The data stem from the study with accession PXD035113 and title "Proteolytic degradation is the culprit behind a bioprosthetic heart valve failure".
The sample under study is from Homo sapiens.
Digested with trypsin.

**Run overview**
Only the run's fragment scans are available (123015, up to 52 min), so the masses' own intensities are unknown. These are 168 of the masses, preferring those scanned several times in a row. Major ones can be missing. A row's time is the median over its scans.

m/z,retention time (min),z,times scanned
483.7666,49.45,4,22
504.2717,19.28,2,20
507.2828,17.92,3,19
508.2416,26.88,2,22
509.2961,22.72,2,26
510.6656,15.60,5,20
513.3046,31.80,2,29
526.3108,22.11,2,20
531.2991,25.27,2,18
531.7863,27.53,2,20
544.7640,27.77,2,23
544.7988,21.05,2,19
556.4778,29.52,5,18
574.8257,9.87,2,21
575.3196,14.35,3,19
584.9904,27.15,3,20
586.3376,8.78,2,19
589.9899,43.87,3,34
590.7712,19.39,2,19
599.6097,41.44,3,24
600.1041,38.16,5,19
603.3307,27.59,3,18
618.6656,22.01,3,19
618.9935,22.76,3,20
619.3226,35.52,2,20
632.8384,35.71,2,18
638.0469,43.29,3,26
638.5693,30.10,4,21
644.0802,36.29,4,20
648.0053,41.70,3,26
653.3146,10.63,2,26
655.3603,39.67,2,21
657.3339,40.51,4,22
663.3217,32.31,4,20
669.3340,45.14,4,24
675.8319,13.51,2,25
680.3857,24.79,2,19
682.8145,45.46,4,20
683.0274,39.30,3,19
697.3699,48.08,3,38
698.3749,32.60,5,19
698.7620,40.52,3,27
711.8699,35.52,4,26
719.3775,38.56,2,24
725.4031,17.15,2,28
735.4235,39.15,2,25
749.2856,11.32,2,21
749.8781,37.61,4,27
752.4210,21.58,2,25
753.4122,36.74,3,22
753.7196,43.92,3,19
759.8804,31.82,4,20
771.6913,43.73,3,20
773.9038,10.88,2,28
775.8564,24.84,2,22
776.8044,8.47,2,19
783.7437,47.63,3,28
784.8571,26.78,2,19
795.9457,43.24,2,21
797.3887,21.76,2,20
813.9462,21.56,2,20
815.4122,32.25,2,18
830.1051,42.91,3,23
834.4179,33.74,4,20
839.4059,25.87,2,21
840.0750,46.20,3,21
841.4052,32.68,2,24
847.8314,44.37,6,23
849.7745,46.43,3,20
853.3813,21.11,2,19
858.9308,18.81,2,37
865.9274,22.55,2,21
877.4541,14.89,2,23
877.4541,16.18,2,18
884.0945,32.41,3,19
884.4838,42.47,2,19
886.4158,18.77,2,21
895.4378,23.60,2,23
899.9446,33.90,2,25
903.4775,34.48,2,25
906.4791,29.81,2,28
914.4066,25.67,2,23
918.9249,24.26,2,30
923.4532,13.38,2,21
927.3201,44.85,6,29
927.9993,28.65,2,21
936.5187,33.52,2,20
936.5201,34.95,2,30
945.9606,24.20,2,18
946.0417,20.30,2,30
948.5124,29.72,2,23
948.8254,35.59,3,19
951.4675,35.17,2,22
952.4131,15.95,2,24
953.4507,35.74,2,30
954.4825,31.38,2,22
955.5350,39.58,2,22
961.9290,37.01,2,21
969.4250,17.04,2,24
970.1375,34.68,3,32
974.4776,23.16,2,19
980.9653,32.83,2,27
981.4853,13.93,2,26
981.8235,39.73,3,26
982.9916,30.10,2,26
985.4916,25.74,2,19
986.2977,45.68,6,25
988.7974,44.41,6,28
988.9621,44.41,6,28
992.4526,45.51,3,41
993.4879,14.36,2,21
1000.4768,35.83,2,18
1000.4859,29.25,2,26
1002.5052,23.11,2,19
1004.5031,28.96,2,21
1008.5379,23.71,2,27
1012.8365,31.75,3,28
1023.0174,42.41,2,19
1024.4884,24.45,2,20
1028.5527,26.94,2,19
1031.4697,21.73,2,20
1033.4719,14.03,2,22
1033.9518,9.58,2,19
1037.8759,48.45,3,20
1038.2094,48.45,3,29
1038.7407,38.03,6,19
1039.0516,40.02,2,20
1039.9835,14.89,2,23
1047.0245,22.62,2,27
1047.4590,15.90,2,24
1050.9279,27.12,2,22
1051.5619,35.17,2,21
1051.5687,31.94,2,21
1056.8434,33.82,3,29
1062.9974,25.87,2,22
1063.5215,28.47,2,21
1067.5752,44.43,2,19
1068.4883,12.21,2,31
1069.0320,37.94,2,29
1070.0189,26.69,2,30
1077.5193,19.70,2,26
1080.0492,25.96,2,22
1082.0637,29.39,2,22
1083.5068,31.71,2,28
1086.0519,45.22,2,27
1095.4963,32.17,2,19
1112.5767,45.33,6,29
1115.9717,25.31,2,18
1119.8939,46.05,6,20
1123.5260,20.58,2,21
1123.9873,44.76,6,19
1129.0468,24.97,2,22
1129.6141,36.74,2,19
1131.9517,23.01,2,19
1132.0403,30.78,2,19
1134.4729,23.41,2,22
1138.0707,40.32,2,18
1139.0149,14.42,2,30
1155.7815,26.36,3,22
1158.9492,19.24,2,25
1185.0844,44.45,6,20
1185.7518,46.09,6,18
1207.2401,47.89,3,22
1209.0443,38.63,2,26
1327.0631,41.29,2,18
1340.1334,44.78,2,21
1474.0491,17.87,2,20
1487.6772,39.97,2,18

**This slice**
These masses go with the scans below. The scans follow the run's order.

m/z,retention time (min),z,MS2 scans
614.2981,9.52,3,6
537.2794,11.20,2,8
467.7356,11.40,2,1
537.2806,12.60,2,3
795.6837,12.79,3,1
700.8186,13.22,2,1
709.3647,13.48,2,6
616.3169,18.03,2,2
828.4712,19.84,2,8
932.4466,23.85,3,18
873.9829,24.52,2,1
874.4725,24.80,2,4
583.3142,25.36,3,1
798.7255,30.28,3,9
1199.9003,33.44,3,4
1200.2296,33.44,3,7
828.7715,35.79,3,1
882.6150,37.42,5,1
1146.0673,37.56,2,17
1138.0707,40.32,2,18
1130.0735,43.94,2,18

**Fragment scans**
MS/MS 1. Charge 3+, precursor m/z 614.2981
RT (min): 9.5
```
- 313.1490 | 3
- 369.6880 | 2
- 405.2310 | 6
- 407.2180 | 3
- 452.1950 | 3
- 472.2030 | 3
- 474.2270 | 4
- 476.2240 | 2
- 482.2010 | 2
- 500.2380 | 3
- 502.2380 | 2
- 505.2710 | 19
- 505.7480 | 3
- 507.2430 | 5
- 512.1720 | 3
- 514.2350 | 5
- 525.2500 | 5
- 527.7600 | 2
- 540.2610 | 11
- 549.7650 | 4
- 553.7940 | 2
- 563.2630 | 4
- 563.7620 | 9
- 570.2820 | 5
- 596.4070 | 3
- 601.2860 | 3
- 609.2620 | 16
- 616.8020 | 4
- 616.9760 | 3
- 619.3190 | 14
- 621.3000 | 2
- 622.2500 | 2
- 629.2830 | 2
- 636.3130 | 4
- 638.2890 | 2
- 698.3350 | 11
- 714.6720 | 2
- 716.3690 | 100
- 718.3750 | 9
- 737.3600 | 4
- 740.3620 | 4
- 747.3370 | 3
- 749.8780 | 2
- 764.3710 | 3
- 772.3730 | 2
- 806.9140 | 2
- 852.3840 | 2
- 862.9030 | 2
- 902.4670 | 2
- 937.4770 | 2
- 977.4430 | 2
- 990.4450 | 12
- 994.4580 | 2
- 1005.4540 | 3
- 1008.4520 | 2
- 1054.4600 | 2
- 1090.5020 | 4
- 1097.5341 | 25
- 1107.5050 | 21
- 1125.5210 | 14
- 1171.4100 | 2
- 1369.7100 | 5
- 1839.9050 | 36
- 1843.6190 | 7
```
Peak labels: 505.2710 -> y5 | 619.3190 -> y6 +N | 716.3690 -> y7 +P | 902.4670 -> y9 +SV | 749.8780 -> y14++ | 472.2030 -> b4 | 609.2620 -> b5 +H | 737.3600 -> b6 +K | 852.3840 -> b7 +D | 1125.5210 -> b10 +SSV | 563.2630 -> b10++ | 1008.4520 -> b9-H2O | 1107.5050 -> b10-H2O | 313.1490 -> internal PNT
Putative IDs:
- DNLQ(deam)HKDSSVPNTGTAR, probability 0.50
- DN(deam)LQHKDSSVPNTGTAR, probability 0.50

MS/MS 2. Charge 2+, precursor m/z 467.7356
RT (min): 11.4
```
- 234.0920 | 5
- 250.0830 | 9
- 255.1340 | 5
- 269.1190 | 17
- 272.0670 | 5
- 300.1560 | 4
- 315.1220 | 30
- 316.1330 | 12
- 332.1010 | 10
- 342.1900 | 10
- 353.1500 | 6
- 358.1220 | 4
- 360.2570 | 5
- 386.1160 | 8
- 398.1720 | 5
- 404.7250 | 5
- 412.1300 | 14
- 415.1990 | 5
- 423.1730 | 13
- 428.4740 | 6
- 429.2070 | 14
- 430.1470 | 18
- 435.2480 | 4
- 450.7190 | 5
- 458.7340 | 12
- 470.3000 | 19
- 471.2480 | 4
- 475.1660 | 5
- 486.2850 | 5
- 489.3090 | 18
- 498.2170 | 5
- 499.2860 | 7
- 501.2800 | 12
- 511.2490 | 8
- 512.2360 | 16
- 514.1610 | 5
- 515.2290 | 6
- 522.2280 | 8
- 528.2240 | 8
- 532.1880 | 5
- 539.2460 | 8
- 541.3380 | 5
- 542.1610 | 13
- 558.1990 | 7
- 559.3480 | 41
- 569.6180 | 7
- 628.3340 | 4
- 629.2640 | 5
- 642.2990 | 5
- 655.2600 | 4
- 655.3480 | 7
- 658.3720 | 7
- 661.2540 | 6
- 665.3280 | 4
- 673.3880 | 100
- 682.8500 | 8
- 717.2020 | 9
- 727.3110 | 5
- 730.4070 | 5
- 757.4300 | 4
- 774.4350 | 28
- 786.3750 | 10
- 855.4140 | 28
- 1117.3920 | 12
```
Peak labels: 559.3480 -> y5 | 673.3880 -> y6 +N | 774.4350 -> y7 +T | 470.3000 -> y4-H2O | 541.3380 -> y5-H2O | 358.1220 -> b3-H2O | 430.1470 -> b4-NH3 | 558.1990 -> b5-H2O | 234.0920 -> a2 | 458.7340 -> prec-H2O++
Putative IDs:
- C(cam)TNAELVK, probability 0.65

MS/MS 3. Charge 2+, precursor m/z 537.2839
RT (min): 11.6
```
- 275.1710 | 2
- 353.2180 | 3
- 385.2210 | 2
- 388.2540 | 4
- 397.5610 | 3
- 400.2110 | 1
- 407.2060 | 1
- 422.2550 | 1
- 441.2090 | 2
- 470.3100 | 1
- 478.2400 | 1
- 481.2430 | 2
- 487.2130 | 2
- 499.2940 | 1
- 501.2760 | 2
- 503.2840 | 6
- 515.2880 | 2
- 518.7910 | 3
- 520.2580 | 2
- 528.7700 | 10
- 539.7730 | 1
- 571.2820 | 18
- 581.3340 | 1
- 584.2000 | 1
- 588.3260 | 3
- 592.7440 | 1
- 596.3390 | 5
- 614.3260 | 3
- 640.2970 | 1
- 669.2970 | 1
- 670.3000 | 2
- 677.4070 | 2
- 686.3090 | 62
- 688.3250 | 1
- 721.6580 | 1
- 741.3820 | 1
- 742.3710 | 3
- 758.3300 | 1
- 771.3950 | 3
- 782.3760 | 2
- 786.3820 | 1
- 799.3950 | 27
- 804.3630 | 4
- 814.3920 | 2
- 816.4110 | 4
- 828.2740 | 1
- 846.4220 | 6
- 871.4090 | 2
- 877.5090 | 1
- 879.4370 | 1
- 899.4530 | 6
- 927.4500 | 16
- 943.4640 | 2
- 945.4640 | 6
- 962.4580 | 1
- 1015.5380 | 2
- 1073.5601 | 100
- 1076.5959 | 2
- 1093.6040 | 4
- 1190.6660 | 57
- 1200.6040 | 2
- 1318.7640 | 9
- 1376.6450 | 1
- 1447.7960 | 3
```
Peak labels: 275.1710 -> y2 +QK | 388.2540 -> y3 +L | 503.2840 -> y4 +D | 804.3630 -> y7 +DAD | 385.2210 -> b3 +LRD | 571.2820 -> b5 +AD | 686.3090 -> b6 +D | 799.3950 -> b7 +L | 927.4500 -> b8 +Q | 771.3950 -> a7 | 899.4530 -> a8 | 528.7700 -> prec-NH3++ | 1073.5601 -> prec
Putative IDs:
- LRDADDLQK, probability 0.99

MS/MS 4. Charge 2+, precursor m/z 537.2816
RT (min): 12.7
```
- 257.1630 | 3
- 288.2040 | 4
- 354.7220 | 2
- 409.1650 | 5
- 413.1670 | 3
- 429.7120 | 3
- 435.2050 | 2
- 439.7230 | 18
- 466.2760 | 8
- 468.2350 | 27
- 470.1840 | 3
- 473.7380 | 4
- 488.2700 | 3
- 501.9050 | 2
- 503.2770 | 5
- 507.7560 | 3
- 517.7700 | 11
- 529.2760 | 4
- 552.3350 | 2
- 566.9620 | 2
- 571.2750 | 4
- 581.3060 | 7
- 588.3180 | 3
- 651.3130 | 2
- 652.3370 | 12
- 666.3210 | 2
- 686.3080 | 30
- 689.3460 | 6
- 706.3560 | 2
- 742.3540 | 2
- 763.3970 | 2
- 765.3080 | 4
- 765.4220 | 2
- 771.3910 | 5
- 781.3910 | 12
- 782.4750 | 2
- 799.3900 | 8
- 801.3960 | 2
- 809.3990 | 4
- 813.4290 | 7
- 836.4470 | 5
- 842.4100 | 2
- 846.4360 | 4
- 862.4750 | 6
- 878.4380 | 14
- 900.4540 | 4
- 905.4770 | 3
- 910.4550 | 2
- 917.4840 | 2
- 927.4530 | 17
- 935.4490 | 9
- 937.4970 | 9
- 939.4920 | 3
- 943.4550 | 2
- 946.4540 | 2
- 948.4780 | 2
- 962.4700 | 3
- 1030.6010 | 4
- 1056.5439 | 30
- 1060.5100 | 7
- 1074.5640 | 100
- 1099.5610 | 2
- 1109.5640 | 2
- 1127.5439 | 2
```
Same precursor as scan 3. Shared peaks include scan 3's b5, b6, b7, b8 and y4.
Peak labels: 503.2770 -> y4 | 689.3460 -> y6 +AD | 571.2750 -> b5 | 686.3080 -> b6 +D | 799.3900 -> b7 +L | 927.4530 -> b8 +Q | 943.4550 -> y8-NH3 | 781.3910 -> b7-H2O | 771.3910 -> a7
Putative IDs:
- LRDADDLQK, probability 0.98

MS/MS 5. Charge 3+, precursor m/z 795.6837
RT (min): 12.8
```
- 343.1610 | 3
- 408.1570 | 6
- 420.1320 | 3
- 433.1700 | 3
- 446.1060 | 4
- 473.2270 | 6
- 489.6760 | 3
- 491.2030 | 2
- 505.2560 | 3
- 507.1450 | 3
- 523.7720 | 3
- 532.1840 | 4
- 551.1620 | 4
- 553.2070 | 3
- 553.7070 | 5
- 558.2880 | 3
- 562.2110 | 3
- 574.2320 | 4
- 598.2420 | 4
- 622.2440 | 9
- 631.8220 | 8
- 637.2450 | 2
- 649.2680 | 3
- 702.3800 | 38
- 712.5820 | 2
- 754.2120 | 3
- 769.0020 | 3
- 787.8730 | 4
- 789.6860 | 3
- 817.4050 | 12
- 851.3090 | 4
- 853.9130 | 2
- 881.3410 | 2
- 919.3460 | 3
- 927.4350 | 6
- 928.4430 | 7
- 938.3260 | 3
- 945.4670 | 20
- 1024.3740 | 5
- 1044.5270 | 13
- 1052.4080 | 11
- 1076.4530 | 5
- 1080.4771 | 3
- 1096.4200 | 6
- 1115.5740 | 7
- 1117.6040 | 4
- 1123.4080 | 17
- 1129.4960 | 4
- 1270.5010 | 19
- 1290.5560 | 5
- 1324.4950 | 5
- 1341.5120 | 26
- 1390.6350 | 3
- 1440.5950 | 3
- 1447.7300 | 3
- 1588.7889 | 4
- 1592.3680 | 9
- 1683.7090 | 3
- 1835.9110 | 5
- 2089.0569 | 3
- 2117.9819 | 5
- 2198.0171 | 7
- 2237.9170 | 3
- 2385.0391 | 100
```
Peak labels: 702.3800 -> y6 | 817.4050 -> y7 +D | 945.4670 -> y8 +Q | 473.2270 -> y8++ | 1044.5270 -> y9 +V | 1115.5740 -> y10 +A | 558.2880 -> y10++ | 631.8220 -> y11++ +F | 1447.7300 -> y14 +GGA | 853.9130 -> y17++ +GDS | 551.1620 -> b5 | 851.3090 -> b8 +KGD | 938.3260 -> b9 +S | 1123.4080 -> b12 +GGA | 562.2110 -> b12++ | 1270.5010 -> b13 +F | 1341.5120 -> b14 +A | 1440.5950 -> b15 +V | 927.4350 -> y8-H2O | 928.4430 -> y8-NH3 | 489.6760 -> b10-NH3++ | 553.2070 -> b12-H2O++ | 553.7070 -> b12-NH3++ | 1324.4950 -> b14-NH3 | 789.6860 -> prec-H2O+++ | 2385.0391 -> prec | 343.1610 -> internal VQD
Putative IDs:
- GMDSC(cam)KGDSGGAFAVQDPNDKTK, probability 0.90

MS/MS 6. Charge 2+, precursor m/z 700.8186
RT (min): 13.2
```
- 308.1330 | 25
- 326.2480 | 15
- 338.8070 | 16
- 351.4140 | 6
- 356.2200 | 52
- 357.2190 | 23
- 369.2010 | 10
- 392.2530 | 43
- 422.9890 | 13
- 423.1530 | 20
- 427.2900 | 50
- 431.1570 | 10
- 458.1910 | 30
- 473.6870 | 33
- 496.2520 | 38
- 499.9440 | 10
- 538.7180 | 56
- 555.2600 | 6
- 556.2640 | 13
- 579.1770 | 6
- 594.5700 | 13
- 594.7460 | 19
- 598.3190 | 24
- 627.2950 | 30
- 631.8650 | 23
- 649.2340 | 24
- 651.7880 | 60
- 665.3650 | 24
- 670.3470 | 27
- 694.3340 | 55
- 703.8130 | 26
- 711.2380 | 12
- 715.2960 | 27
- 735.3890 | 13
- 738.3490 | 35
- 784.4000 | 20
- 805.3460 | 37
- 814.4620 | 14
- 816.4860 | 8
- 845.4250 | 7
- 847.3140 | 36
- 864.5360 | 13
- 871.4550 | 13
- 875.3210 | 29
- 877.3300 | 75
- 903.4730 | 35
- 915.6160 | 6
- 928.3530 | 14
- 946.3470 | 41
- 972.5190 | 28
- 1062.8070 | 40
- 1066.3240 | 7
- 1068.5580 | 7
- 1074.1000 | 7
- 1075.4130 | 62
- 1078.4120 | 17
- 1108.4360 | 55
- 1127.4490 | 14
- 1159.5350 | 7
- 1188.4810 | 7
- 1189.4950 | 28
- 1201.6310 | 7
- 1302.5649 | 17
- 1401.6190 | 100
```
Peak labels: 369.2010 -> y3 +GHR | 555.2600 -> y5 +AD | 715.2960 -> y6 +C(cam) | 875.3210 -> y7 +C(cam) | 946.3470 -> y8 +A | 473.6870 -> y8++ | 1075.4130 -> y9 +E | 1188.4810 -> y10 +L | 594.7460 -> y10++ | 326.2480 -> b3 +VLL | 928.3530 -> y8-H2O
Putative IDs:
- VLLEAC(cam)C(cam)ADGHR, probability 0.90

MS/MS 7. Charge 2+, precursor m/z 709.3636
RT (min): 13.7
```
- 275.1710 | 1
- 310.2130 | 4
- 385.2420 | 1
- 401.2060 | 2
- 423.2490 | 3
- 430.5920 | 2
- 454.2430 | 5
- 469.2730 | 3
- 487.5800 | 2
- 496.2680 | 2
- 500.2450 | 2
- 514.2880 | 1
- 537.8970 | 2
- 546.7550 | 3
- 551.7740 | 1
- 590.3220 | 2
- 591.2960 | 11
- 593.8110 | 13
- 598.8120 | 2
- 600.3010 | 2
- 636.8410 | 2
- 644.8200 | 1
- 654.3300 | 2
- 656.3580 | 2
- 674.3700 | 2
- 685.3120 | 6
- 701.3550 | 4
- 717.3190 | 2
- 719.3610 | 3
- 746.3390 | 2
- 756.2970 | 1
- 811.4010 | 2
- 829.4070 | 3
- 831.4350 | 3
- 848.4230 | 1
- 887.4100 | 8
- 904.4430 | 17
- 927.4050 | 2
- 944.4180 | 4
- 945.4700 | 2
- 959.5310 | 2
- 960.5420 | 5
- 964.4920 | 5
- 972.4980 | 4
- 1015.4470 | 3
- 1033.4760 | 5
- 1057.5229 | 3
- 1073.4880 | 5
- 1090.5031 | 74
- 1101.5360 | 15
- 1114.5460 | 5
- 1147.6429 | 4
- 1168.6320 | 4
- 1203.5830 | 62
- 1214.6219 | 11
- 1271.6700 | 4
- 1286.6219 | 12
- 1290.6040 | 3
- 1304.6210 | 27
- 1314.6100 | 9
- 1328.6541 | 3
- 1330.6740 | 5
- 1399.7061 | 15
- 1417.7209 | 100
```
Peak labels: 454.2430 -> y5 | 591.2960 -> y6 +H | 719.3610 -> y7 +Q | 904.4430 -> y9 +GQ | 1033.4760 -> y10 +E | 1090.5031 -> y11 +G | 1203.5830 -> y12 +I | 1304.6210 -> y13 +T | 385.2420 -> b4 | 514.2880 -> b5 +E | 964.4920 -> b9 | 1101.5360 -> b10 +H | 1214.6219 -> b11 +L | 1271.6700 -> b12 +G | 1328.6541 -> b13 +G | 887.4100 -> y9-NH3 | 1073.4880 -> y11-NH3 | 1286.6219 -> y13-H2O | 310.2130 -> b3-H2O | 496.2680 -> b5-H2O | 598.8120 -> b11-H2O++ | 1417.7209 -> prec
Putative IDs:
- LTIGEGQQHHLGGA, probability 0.99

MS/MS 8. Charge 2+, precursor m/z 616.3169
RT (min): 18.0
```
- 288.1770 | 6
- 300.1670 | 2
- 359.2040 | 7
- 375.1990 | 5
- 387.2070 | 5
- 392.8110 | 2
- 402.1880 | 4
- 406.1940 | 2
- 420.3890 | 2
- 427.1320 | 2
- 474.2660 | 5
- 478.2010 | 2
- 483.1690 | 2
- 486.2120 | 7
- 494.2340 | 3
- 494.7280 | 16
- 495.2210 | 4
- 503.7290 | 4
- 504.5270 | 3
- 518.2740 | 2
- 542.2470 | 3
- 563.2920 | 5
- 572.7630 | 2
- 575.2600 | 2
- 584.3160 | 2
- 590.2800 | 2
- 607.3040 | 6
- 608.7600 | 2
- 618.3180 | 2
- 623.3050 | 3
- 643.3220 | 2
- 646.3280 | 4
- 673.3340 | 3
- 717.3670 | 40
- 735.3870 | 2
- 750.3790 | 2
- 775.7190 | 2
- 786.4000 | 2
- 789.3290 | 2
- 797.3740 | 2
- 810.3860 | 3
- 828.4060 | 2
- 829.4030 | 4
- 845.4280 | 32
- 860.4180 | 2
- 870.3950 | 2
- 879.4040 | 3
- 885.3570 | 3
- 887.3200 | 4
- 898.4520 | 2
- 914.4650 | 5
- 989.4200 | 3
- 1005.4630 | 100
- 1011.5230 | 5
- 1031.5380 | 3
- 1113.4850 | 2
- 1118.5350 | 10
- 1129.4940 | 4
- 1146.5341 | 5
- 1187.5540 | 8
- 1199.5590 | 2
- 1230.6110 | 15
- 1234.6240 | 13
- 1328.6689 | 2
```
Peak labels: 359.2040 -> y3 +SPR | 563.2920 -> y5 +GF | 646.3280 -> y6 +T(-h2o) | 717.3670 -> y7 +A | 845.4280 -> y8 +Q | 1005.4630 -> y9 +C(cam) | 1118.5350 -> y10 +I | 387.2070 -> b3 +LIC(cam) | 828.4060 -> y8-NH3 | 494.2340 -> y9-H2O++ | 494.7280 -> y9-NH3++ | 607.3040 -> prec-H2O++
Putative IDs:
- LIC(cam)QAT(-h2o)GFSPR, probability 0.90

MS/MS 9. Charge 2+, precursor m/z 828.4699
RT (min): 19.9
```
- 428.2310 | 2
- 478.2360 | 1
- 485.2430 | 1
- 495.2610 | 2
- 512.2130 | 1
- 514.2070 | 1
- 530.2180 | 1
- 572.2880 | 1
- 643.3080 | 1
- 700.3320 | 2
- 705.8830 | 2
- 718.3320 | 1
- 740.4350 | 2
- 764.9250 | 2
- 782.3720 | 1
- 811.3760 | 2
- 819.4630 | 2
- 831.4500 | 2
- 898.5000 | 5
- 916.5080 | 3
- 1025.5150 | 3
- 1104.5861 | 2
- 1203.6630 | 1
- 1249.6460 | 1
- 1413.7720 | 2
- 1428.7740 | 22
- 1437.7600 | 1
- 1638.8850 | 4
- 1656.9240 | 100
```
Peak labels: 1428.7740 -> y12 | 705.8830 -> y12-H2O++ | 819.4630 -> prec-H2O++
Putative IDs:
- ARLNALHLSDKVYR, probability 0.50

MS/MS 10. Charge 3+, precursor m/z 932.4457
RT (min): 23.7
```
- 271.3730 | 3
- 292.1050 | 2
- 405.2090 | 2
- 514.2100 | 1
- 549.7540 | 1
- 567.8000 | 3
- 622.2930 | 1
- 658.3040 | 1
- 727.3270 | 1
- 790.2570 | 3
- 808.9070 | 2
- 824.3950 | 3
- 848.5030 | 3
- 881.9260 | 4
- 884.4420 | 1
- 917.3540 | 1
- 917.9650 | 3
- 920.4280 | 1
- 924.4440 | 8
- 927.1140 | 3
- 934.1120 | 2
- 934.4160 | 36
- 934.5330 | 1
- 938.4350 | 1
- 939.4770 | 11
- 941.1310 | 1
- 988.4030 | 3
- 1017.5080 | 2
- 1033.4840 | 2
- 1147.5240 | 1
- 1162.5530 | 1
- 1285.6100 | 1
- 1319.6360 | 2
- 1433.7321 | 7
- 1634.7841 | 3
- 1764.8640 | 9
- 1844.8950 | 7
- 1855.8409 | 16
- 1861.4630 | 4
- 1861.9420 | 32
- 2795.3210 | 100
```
Peak labels: no assignments
Putative IDs: not identified

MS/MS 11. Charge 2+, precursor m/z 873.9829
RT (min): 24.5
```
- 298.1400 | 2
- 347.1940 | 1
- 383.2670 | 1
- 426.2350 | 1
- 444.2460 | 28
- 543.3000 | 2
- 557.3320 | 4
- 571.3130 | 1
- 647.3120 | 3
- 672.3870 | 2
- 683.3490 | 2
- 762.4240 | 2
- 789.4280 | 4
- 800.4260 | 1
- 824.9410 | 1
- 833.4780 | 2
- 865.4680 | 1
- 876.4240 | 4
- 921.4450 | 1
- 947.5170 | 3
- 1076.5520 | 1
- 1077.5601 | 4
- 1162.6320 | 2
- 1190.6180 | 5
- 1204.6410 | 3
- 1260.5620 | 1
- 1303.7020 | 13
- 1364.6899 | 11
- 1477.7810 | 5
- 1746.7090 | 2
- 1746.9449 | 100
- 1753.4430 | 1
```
Peak labels: 347.1940 -> y3 +EAK | 444.2460 -> y4 +P | 557.3320 -> y5 +L | 833.4780 -> y7 +YL | 947.5170 -> y8 +N | 1076.5520 -> y9 +E | 1204.6410 -> y10 +K | 1364.6899 -> y11 +C(cam) | 1477.7810 -> y12 +L | 383.2670 -> b4 | 543.3000 -> b5 +C(cam) | 800.4260 -> b7 +KE | 1077.5601 -> b9 +NY | 1190.6180 -> b10 +L | 1303.7020 -> b11 +L | 426.2350 -> y4-H2O | 1162.6320 -> a10 | 865.4680 -> prec-NH3++ | 1746.9449 -> prec | 298.1400 -> internal PEA
Putative IDs:
- VAVLC(cam)KENYLLPEAK, probability 0.90

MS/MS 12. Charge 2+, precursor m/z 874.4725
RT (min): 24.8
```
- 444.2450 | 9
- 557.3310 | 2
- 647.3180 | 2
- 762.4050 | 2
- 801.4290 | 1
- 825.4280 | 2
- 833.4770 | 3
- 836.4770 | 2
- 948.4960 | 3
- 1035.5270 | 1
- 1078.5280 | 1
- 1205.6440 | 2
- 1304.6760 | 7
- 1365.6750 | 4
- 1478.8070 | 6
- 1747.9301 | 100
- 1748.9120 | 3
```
Compared with scan 11, the neutral mass is about 0.98 Da heavier. Recurring here: that scan's y4, y5 and y7. Shifted by that mass: scan 11's b9 to 1078.5280, y8 to 948.4960, y10 to 1205.6440, y11 to 1365.6750.
Peak labels: 444.2450 -> y4 | 557.3310 -> y5 +L | 833.4770 -> y7 +YL | 948.4960 -> y8 +N(deam) | 1205.6440 -> y10 +KE | 1365.6750 -> y11 +C(cam) | 1078.5280 -> b9 | 1747.9301 -> prec
Putative IDs:
- VAVLC(cam)KEN(deam)YLLPEAK, probability 0.95

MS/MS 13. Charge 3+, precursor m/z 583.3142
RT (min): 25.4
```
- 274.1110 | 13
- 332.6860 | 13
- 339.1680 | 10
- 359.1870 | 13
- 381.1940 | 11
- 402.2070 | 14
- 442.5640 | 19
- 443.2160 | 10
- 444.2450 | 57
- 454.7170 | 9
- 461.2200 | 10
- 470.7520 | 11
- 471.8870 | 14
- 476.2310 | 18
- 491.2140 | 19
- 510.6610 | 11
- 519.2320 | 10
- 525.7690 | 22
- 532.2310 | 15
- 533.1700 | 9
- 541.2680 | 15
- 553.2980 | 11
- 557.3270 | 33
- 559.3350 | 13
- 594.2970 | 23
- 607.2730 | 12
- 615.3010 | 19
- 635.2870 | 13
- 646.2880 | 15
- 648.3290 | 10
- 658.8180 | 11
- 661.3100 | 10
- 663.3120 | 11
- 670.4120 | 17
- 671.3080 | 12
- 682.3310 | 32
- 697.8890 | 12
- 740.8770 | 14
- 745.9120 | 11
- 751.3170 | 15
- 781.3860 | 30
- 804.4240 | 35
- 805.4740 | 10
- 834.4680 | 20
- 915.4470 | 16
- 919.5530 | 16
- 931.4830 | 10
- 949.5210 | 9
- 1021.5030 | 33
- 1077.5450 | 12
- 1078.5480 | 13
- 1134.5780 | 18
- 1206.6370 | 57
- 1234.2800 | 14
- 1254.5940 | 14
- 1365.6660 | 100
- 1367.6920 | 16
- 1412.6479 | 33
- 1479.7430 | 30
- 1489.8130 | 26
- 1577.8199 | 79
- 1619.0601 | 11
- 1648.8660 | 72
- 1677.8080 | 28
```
Same neutral mass as scan 12, in a different charge state. The peaks in common include that scan's y4, y5 and y11.
Peak labels: 444.2450 -> y4 | 557.3270 -> y5 +L | 670.4120 -> y6 +L | 1077.5450 -> y9 +EN(deam)Y | 1365.6660 -> y11 +C(cam)K | 1577.8199 -> y13 +VL | 1648.8660 -> y14 +A | 915.4470 -> b8 | 931.4830 -> y8-NH3 | 1078.5480 -> y9 isotope
Putative IDs:
- VAVLC(cam)KEN(deam)YLLPEAK, probability 0.95

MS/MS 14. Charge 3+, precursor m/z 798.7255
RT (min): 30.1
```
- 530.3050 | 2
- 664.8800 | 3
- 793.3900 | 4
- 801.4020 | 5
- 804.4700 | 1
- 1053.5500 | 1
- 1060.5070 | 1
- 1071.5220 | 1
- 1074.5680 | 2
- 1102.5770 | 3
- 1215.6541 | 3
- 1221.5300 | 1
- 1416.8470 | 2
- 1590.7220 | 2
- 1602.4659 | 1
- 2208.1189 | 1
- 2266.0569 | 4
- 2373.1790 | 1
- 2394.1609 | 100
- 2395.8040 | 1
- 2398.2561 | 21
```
Peak labels: 804.4700 -> y7 | 2266.0569 -> y20 | 1590.7220 -> b14 | 1060.5070 -> b19++ | 2394.1609 -> prec
Putative IDs:
- KGDTFSC(cam)MVGH(cam)EALPLAFTQK, probability 0.10
- (cam)-KGDTFSC(cam)MVGHEALPLAFTQK, probability 0.05
- KGDTFSC(cam)M(cam)VGHEALPLAFTQK, probability 0.05
- KGD(cam)TFSC(cam)MVGHEALPLAFTQK, probability 0.05

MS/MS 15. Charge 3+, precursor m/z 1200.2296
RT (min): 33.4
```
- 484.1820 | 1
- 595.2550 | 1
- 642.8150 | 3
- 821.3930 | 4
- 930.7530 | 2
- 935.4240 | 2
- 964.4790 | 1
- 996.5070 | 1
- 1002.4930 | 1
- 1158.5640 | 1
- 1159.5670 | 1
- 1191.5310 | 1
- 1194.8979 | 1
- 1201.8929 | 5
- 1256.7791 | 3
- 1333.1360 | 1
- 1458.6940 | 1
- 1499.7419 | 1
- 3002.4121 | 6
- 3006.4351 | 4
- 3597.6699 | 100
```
Peak labels: 642.8150 -> y11++ | 821.3930 -> y14++ +PPY | 1158.5640 -> y20++ | 1333.1360 -> y23++ +EYG | 595.2550 -> b5
Putative IDs:
- TC(cam)GYIPELEYGYVQ(deam)PSVPPYQHGVSVEVNC(cam)R, probability 0.45
- TC(cam)GYIPELEYGYVQPSVPPYQHGVSVEVNC(cam)R as its M+1 isotope, probability 0.05

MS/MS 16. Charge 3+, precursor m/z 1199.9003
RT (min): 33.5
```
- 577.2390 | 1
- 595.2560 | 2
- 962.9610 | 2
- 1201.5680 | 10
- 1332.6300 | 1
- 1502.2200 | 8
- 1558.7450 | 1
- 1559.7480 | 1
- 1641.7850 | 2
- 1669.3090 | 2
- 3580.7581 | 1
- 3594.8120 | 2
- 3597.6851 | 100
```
Peak labels: 1641.7850 -> y14 | 962.9610 -> y17++ +PSV | 1332.6300 -> y23++ | 1502.2200 -> y26++ +PEL | 1558.7450 -> y27++ +I | 595.2560 -> b5 | 577.2390 -> b5-H2O | 3597.6851 -> prec
Putative IDs:
- TC(cam)GYIPELEYGYVQPSVPPYQHGVSVEVNC(cam)R, probability 0.60

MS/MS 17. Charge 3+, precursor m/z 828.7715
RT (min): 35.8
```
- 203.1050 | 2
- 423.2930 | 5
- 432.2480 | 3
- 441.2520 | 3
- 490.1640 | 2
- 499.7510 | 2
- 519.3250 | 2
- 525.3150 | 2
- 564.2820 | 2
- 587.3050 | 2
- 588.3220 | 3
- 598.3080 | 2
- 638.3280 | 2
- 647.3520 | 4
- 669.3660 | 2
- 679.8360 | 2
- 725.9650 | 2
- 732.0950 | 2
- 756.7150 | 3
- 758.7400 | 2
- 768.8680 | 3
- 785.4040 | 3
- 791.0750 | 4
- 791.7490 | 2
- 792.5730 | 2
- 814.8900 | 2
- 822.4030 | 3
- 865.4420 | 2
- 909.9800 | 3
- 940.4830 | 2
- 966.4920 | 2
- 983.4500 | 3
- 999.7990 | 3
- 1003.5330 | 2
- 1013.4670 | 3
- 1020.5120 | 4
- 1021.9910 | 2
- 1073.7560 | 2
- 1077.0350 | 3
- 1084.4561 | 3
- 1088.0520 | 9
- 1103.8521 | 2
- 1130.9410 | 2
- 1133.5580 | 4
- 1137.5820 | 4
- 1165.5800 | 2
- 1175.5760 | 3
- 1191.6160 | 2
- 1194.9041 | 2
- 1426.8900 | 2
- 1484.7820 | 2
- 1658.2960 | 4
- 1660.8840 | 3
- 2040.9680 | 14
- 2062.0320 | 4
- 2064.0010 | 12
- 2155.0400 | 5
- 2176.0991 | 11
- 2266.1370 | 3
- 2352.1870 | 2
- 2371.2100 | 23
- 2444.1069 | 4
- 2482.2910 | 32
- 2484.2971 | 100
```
Peak labels: 432.2480 -> y4 | 940.4830 -> y8 | 647.3520 -> y11++ +PQK | 2062.0320 -> y18 | 1088.0520 -> y19++ +L | 1137.5820 -> y20++ +V | 2371.2100 -> y21 +P | 791.0750 -> y21+++ | 423.2930 -> b4 | 669.3660 -> b6 +MD | 1191.6160 -> b11 | 638.3280 -> y11-H2O++ | 587.3050 -> b11-H2O++ | 2484.2971 -> prec
Putative IDs:
- LPVLMDGIQSHPQKPFYTVGEK, probability 0.90

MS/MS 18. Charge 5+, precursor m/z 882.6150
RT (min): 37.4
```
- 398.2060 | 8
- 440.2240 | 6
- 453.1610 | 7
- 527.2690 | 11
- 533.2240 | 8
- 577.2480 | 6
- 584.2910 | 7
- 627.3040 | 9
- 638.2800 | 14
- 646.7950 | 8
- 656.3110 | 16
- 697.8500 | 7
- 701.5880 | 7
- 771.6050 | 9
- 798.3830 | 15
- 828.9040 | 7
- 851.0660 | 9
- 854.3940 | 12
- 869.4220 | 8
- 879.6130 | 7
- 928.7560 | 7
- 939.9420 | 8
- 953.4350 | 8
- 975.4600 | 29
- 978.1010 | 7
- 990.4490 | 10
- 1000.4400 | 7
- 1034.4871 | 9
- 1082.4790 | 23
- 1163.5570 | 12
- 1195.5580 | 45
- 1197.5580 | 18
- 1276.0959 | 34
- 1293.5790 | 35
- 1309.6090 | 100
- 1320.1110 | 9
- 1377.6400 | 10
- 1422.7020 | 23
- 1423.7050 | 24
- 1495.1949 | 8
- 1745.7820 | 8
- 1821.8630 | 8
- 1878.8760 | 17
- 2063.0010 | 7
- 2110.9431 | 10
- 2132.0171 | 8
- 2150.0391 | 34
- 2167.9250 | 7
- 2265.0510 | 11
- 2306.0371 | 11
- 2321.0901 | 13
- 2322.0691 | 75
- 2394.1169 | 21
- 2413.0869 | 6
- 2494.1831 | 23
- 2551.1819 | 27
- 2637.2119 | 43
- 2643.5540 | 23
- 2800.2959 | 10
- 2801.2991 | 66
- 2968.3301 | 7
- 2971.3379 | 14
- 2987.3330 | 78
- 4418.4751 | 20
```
Peak labels: 527.2690 -> y4 | 1423.7050 -> y11 | 854.3940 -> y13++ +FH | 1821.8630 -> y14 +N | 1878.8760 -> y15 +G | 939.9420 -> y15++ | 975.4600 -> y16++ +A | 2063.0010 -> y17 +L | 2150.0391 -> y18 +S | 2265.0510 -> y19 +D | 2322.0691 -> y20 +G | 798.3830 -> y21+++ +A | 2494.1831 -> y22 +T | 2551.1819 -> y23 +G | 1276.0959 -> y23++ | 851.0660 -> y23+++ | 2801.2991 -> y25 +YS | 2987.3330 -> y27 +GE | 953.4350 -> b8 | 1082.4790 -> b9 +E | 1195.5580 -> b10 +L | 1309.6090 -> b11 +N | 1422.7020 -> b12 +I | 2132.0171 -> y18-H2O | 533.2240 -> b9-NH3++ | 646.7950 -> b11-NH3++ | 1000.4400 -> b18-NH3++ | 2968.3301 -> b28-H2O
Putative IDs:
- VGDEKNFYELNIGEYSGTAGDSLAGNFHPEVQWWASHQR, probability 0.99

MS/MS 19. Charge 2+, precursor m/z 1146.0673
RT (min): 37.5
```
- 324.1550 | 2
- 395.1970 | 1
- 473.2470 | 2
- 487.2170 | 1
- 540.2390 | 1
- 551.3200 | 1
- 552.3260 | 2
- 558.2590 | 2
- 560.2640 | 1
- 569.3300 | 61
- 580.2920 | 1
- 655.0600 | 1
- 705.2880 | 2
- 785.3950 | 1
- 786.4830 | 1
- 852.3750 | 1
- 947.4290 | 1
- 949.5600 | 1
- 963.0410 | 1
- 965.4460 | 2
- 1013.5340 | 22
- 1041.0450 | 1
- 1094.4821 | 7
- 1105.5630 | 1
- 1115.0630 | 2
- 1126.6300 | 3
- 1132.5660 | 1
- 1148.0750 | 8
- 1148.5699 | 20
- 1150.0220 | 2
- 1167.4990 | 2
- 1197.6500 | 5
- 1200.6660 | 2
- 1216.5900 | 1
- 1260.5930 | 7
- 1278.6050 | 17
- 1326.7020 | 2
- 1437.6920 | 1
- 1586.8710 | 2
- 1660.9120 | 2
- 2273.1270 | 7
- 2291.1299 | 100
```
Peak labels: 569.3300 -> y5 | 1013.5340 -> y9 | 1126.6300 -> y10 +I | 1197.6500 -> y11 +A | 1326.7020 -> y12 +E | 1586.8710 -> y14 +FL | 487.2170 -> b6 | 558.2590 -> b7 +A | 705.2880 -> b8 +M(ox) | 965.4460 -> b10 +FL | 1094.4821 -> b11 +E | 1278.6050 -> b13 +AI | 551.3200 -> y5-H2O | 540.2390 -> b7-H2O | 947.4290 -> b10-H2O | 1260.5930 -> b13-H2O | 2291.1299 -> prec | 324.1550 -> internal PPE
Putative IDs:
- GTEAAGAM(ox)FLEAIPM(ox)SIPPEVK, probability 0.90

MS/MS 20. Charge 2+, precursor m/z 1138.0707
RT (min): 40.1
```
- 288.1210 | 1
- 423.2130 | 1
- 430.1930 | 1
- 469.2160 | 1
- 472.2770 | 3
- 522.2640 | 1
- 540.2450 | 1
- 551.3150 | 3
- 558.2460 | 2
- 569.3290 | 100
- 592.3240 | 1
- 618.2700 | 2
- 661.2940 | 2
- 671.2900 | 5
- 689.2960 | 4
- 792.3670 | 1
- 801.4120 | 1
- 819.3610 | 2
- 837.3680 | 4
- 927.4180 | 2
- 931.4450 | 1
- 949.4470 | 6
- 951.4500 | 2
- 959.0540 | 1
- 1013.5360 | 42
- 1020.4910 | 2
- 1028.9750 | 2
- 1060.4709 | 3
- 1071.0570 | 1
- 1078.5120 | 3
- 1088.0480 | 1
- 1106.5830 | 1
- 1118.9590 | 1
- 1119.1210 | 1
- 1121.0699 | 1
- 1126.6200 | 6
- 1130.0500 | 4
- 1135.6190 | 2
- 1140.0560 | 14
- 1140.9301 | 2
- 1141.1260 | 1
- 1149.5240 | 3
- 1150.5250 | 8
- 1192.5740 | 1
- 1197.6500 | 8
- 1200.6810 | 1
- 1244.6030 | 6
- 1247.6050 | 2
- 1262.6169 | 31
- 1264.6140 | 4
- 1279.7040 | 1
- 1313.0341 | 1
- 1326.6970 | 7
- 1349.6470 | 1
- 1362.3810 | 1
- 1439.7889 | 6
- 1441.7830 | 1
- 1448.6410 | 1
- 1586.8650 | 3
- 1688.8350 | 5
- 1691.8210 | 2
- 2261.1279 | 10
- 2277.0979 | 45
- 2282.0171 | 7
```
Relative to scan 19, this peptide measures about 15.99 Da lighter. Recurring here: that scan's b7, y5, y9, y10, y11, y12 and y14. Moved by the same mass: that scan's b8 to 689.2960, b10 to 949.4470, b13 to 1262.6169.
Peak labels: 472.2770 -> y4 | 569.3290 -> y5 +P | 1013.5360 -> y9 | 1126.6200 -> y10 +I | 1197.6500 -> y11 +A | 1326.6970 -> y12 +E | 1439.7889 -> y13 +L | 1586.8650 -> y14 +F | 288.1210 -> b3 +GTE | 430.1930 -> b5 +AA | 558.2460 -> b7 +GA | 689.2960 -> b8 +M | 949.4470 -> b10 +FL | 1149.5240 -> b12 +EA | 1262.6169 -> b13 +I | 551.3150 -> y5-H2O | 540.2450 -> b7-H2O | 671.2900 -> b8-H2O | 931.4450 -> b10-H2O | 1060.4709 -> b11-H2O | 1244.6030 -> b13-H2O | 661.2940 -> a8
Putative IDs:
- GTEAAGAMFLEAIPM(ox)SIPPEVK, probability 0.99

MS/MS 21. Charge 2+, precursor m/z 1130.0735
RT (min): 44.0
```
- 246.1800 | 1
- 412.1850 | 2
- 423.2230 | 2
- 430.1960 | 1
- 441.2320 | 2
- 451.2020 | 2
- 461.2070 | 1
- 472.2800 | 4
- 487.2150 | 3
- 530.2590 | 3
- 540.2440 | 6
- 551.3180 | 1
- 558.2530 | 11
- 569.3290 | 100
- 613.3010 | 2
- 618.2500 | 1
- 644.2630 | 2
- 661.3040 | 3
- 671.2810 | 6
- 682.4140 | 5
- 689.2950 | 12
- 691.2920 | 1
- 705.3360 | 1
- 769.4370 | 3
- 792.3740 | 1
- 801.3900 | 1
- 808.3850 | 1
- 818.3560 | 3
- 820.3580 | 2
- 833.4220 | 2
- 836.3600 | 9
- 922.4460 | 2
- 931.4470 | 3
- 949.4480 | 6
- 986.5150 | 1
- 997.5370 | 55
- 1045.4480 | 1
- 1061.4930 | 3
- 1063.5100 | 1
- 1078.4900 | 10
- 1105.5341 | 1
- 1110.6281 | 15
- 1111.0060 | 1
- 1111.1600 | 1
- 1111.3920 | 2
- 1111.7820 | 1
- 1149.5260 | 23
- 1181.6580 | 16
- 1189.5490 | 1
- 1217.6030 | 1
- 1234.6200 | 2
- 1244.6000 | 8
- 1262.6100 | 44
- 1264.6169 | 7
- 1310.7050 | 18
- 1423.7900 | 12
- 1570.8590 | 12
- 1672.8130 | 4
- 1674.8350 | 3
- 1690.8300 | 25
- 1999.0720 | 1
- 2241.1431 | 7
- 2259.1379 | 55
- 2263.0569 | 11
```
Compared with scan 20, this peptide measures about 15.99 Da lighter. Shared peaks include that scan's b5, b7, b8, b10, b12, b13, y4 and y5. Moved by the same mass: scan 20's y9 to 997.5370, y10 to 1110.6281, y11 to 1181.6580, y12 to 1310.7050, y13 to 1423.7900.
Peak labels: 246.1800 -> y2 +VK | 472.2800 -> y4 +PE | 569.3290 -> y5 +P | 682.4140 -> y6 +I | 769.4370 -> y7 +S | 997.5370 -> y9 +PM | 1110.6281 -> y10 +I | 1181.6580 -> y11 +A | 1310.7050 -> y12 +E | 1423.7900 -> y13 +L | 1570.8590 -> y14 +F | 986.5150 -> y19++ | 430.1960 -> b5 | 487.2150 -> b6 +G | 558.2530 -> b7 +A | 689.2950 -> b8 +M | 836.3600 -> b9 +F | 949.4480 -> b10 +L | 1078.4900 -> b11 +E | 1149.5260 -> b12 +A | 1262.6100 -> b13 +I | 1690.8300 -> b17 | 551.3180 -> y5-H2O | 412.1850 -> b5-H2O | 540.2440 -> b7-H2O | 671.2810 -> b8-H2O | 818.3560 -> b9-H2O | 931.4470 -> b10-H2O | 1244.6000 -> b13-H2O | 1672.8130 -> b17-H2O | 530.2590 -> a7 | 1234.6200 -> a13 | 2259.1379 -> prec | 423.2230 -> internal PPEV
Putative IDs:
- GTEAAGAMFLEAIPMSIPPEVK, probability 0.99

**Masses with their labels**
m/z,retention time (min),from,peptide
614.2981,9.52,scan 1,DNLQ(deam)HKDSSVPNTGTAR (site uncertain)
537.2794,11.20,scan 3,LRDADDLQK
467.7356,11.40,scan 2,C(cam)TNAELVK (uncertain)
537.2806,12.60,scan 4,LRDADDLQK
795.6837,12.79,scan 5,GMDSC(cam)KGDSGGAFAVQDPNDKTK
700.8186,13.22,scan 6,VLLEAC(cam)C(cam)ADGHR
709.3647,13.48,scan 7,LTIGEGQQHHLGGA
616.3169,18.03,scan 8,LIC(cam)QAT(-h2o)GFSPR
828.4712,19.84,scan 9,ARLNALHLSDKVYR (uncertain)
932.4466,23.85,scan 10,unknown
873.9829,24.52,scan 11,VAVLC(cam)KENYLLPEAK
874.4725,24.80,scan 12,VAVLC(cam)KEN(deam)YLLPEAK
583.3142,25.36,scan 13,VAVLC(cam)KEN(deam)YLLPEAK
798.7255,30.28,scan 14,KGDTFSC(cam)MVGH(cam)EALPLAFTQK (only a guess)
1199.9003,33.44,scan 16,TC(cam)GYIPELEYGYVQPSVPPYQHGVSVEVNC(cam)R (uncertain)
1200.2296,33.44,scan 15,TC(cam)GYIPELEYGYVQ(deam)PSVPPYQHGVSVEVNC(cam)R (only a guess)
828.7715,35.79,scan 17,LPVLMDGIQSHPQKPFYTVGEK
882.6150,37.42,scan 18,VGDEKNFYELNIGEYSGTAGDSLAGNFHPEVQWWASHQR
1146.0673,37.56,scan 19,GTEAAGAM(ox)FLEAIPM(ox)SIPPEVK
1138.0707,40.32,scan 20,GTEAAGAMFLEAIPM(ox)SIPPEVK
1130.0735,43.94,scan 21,GTEAAGAMFLEAIPMSIPPEVK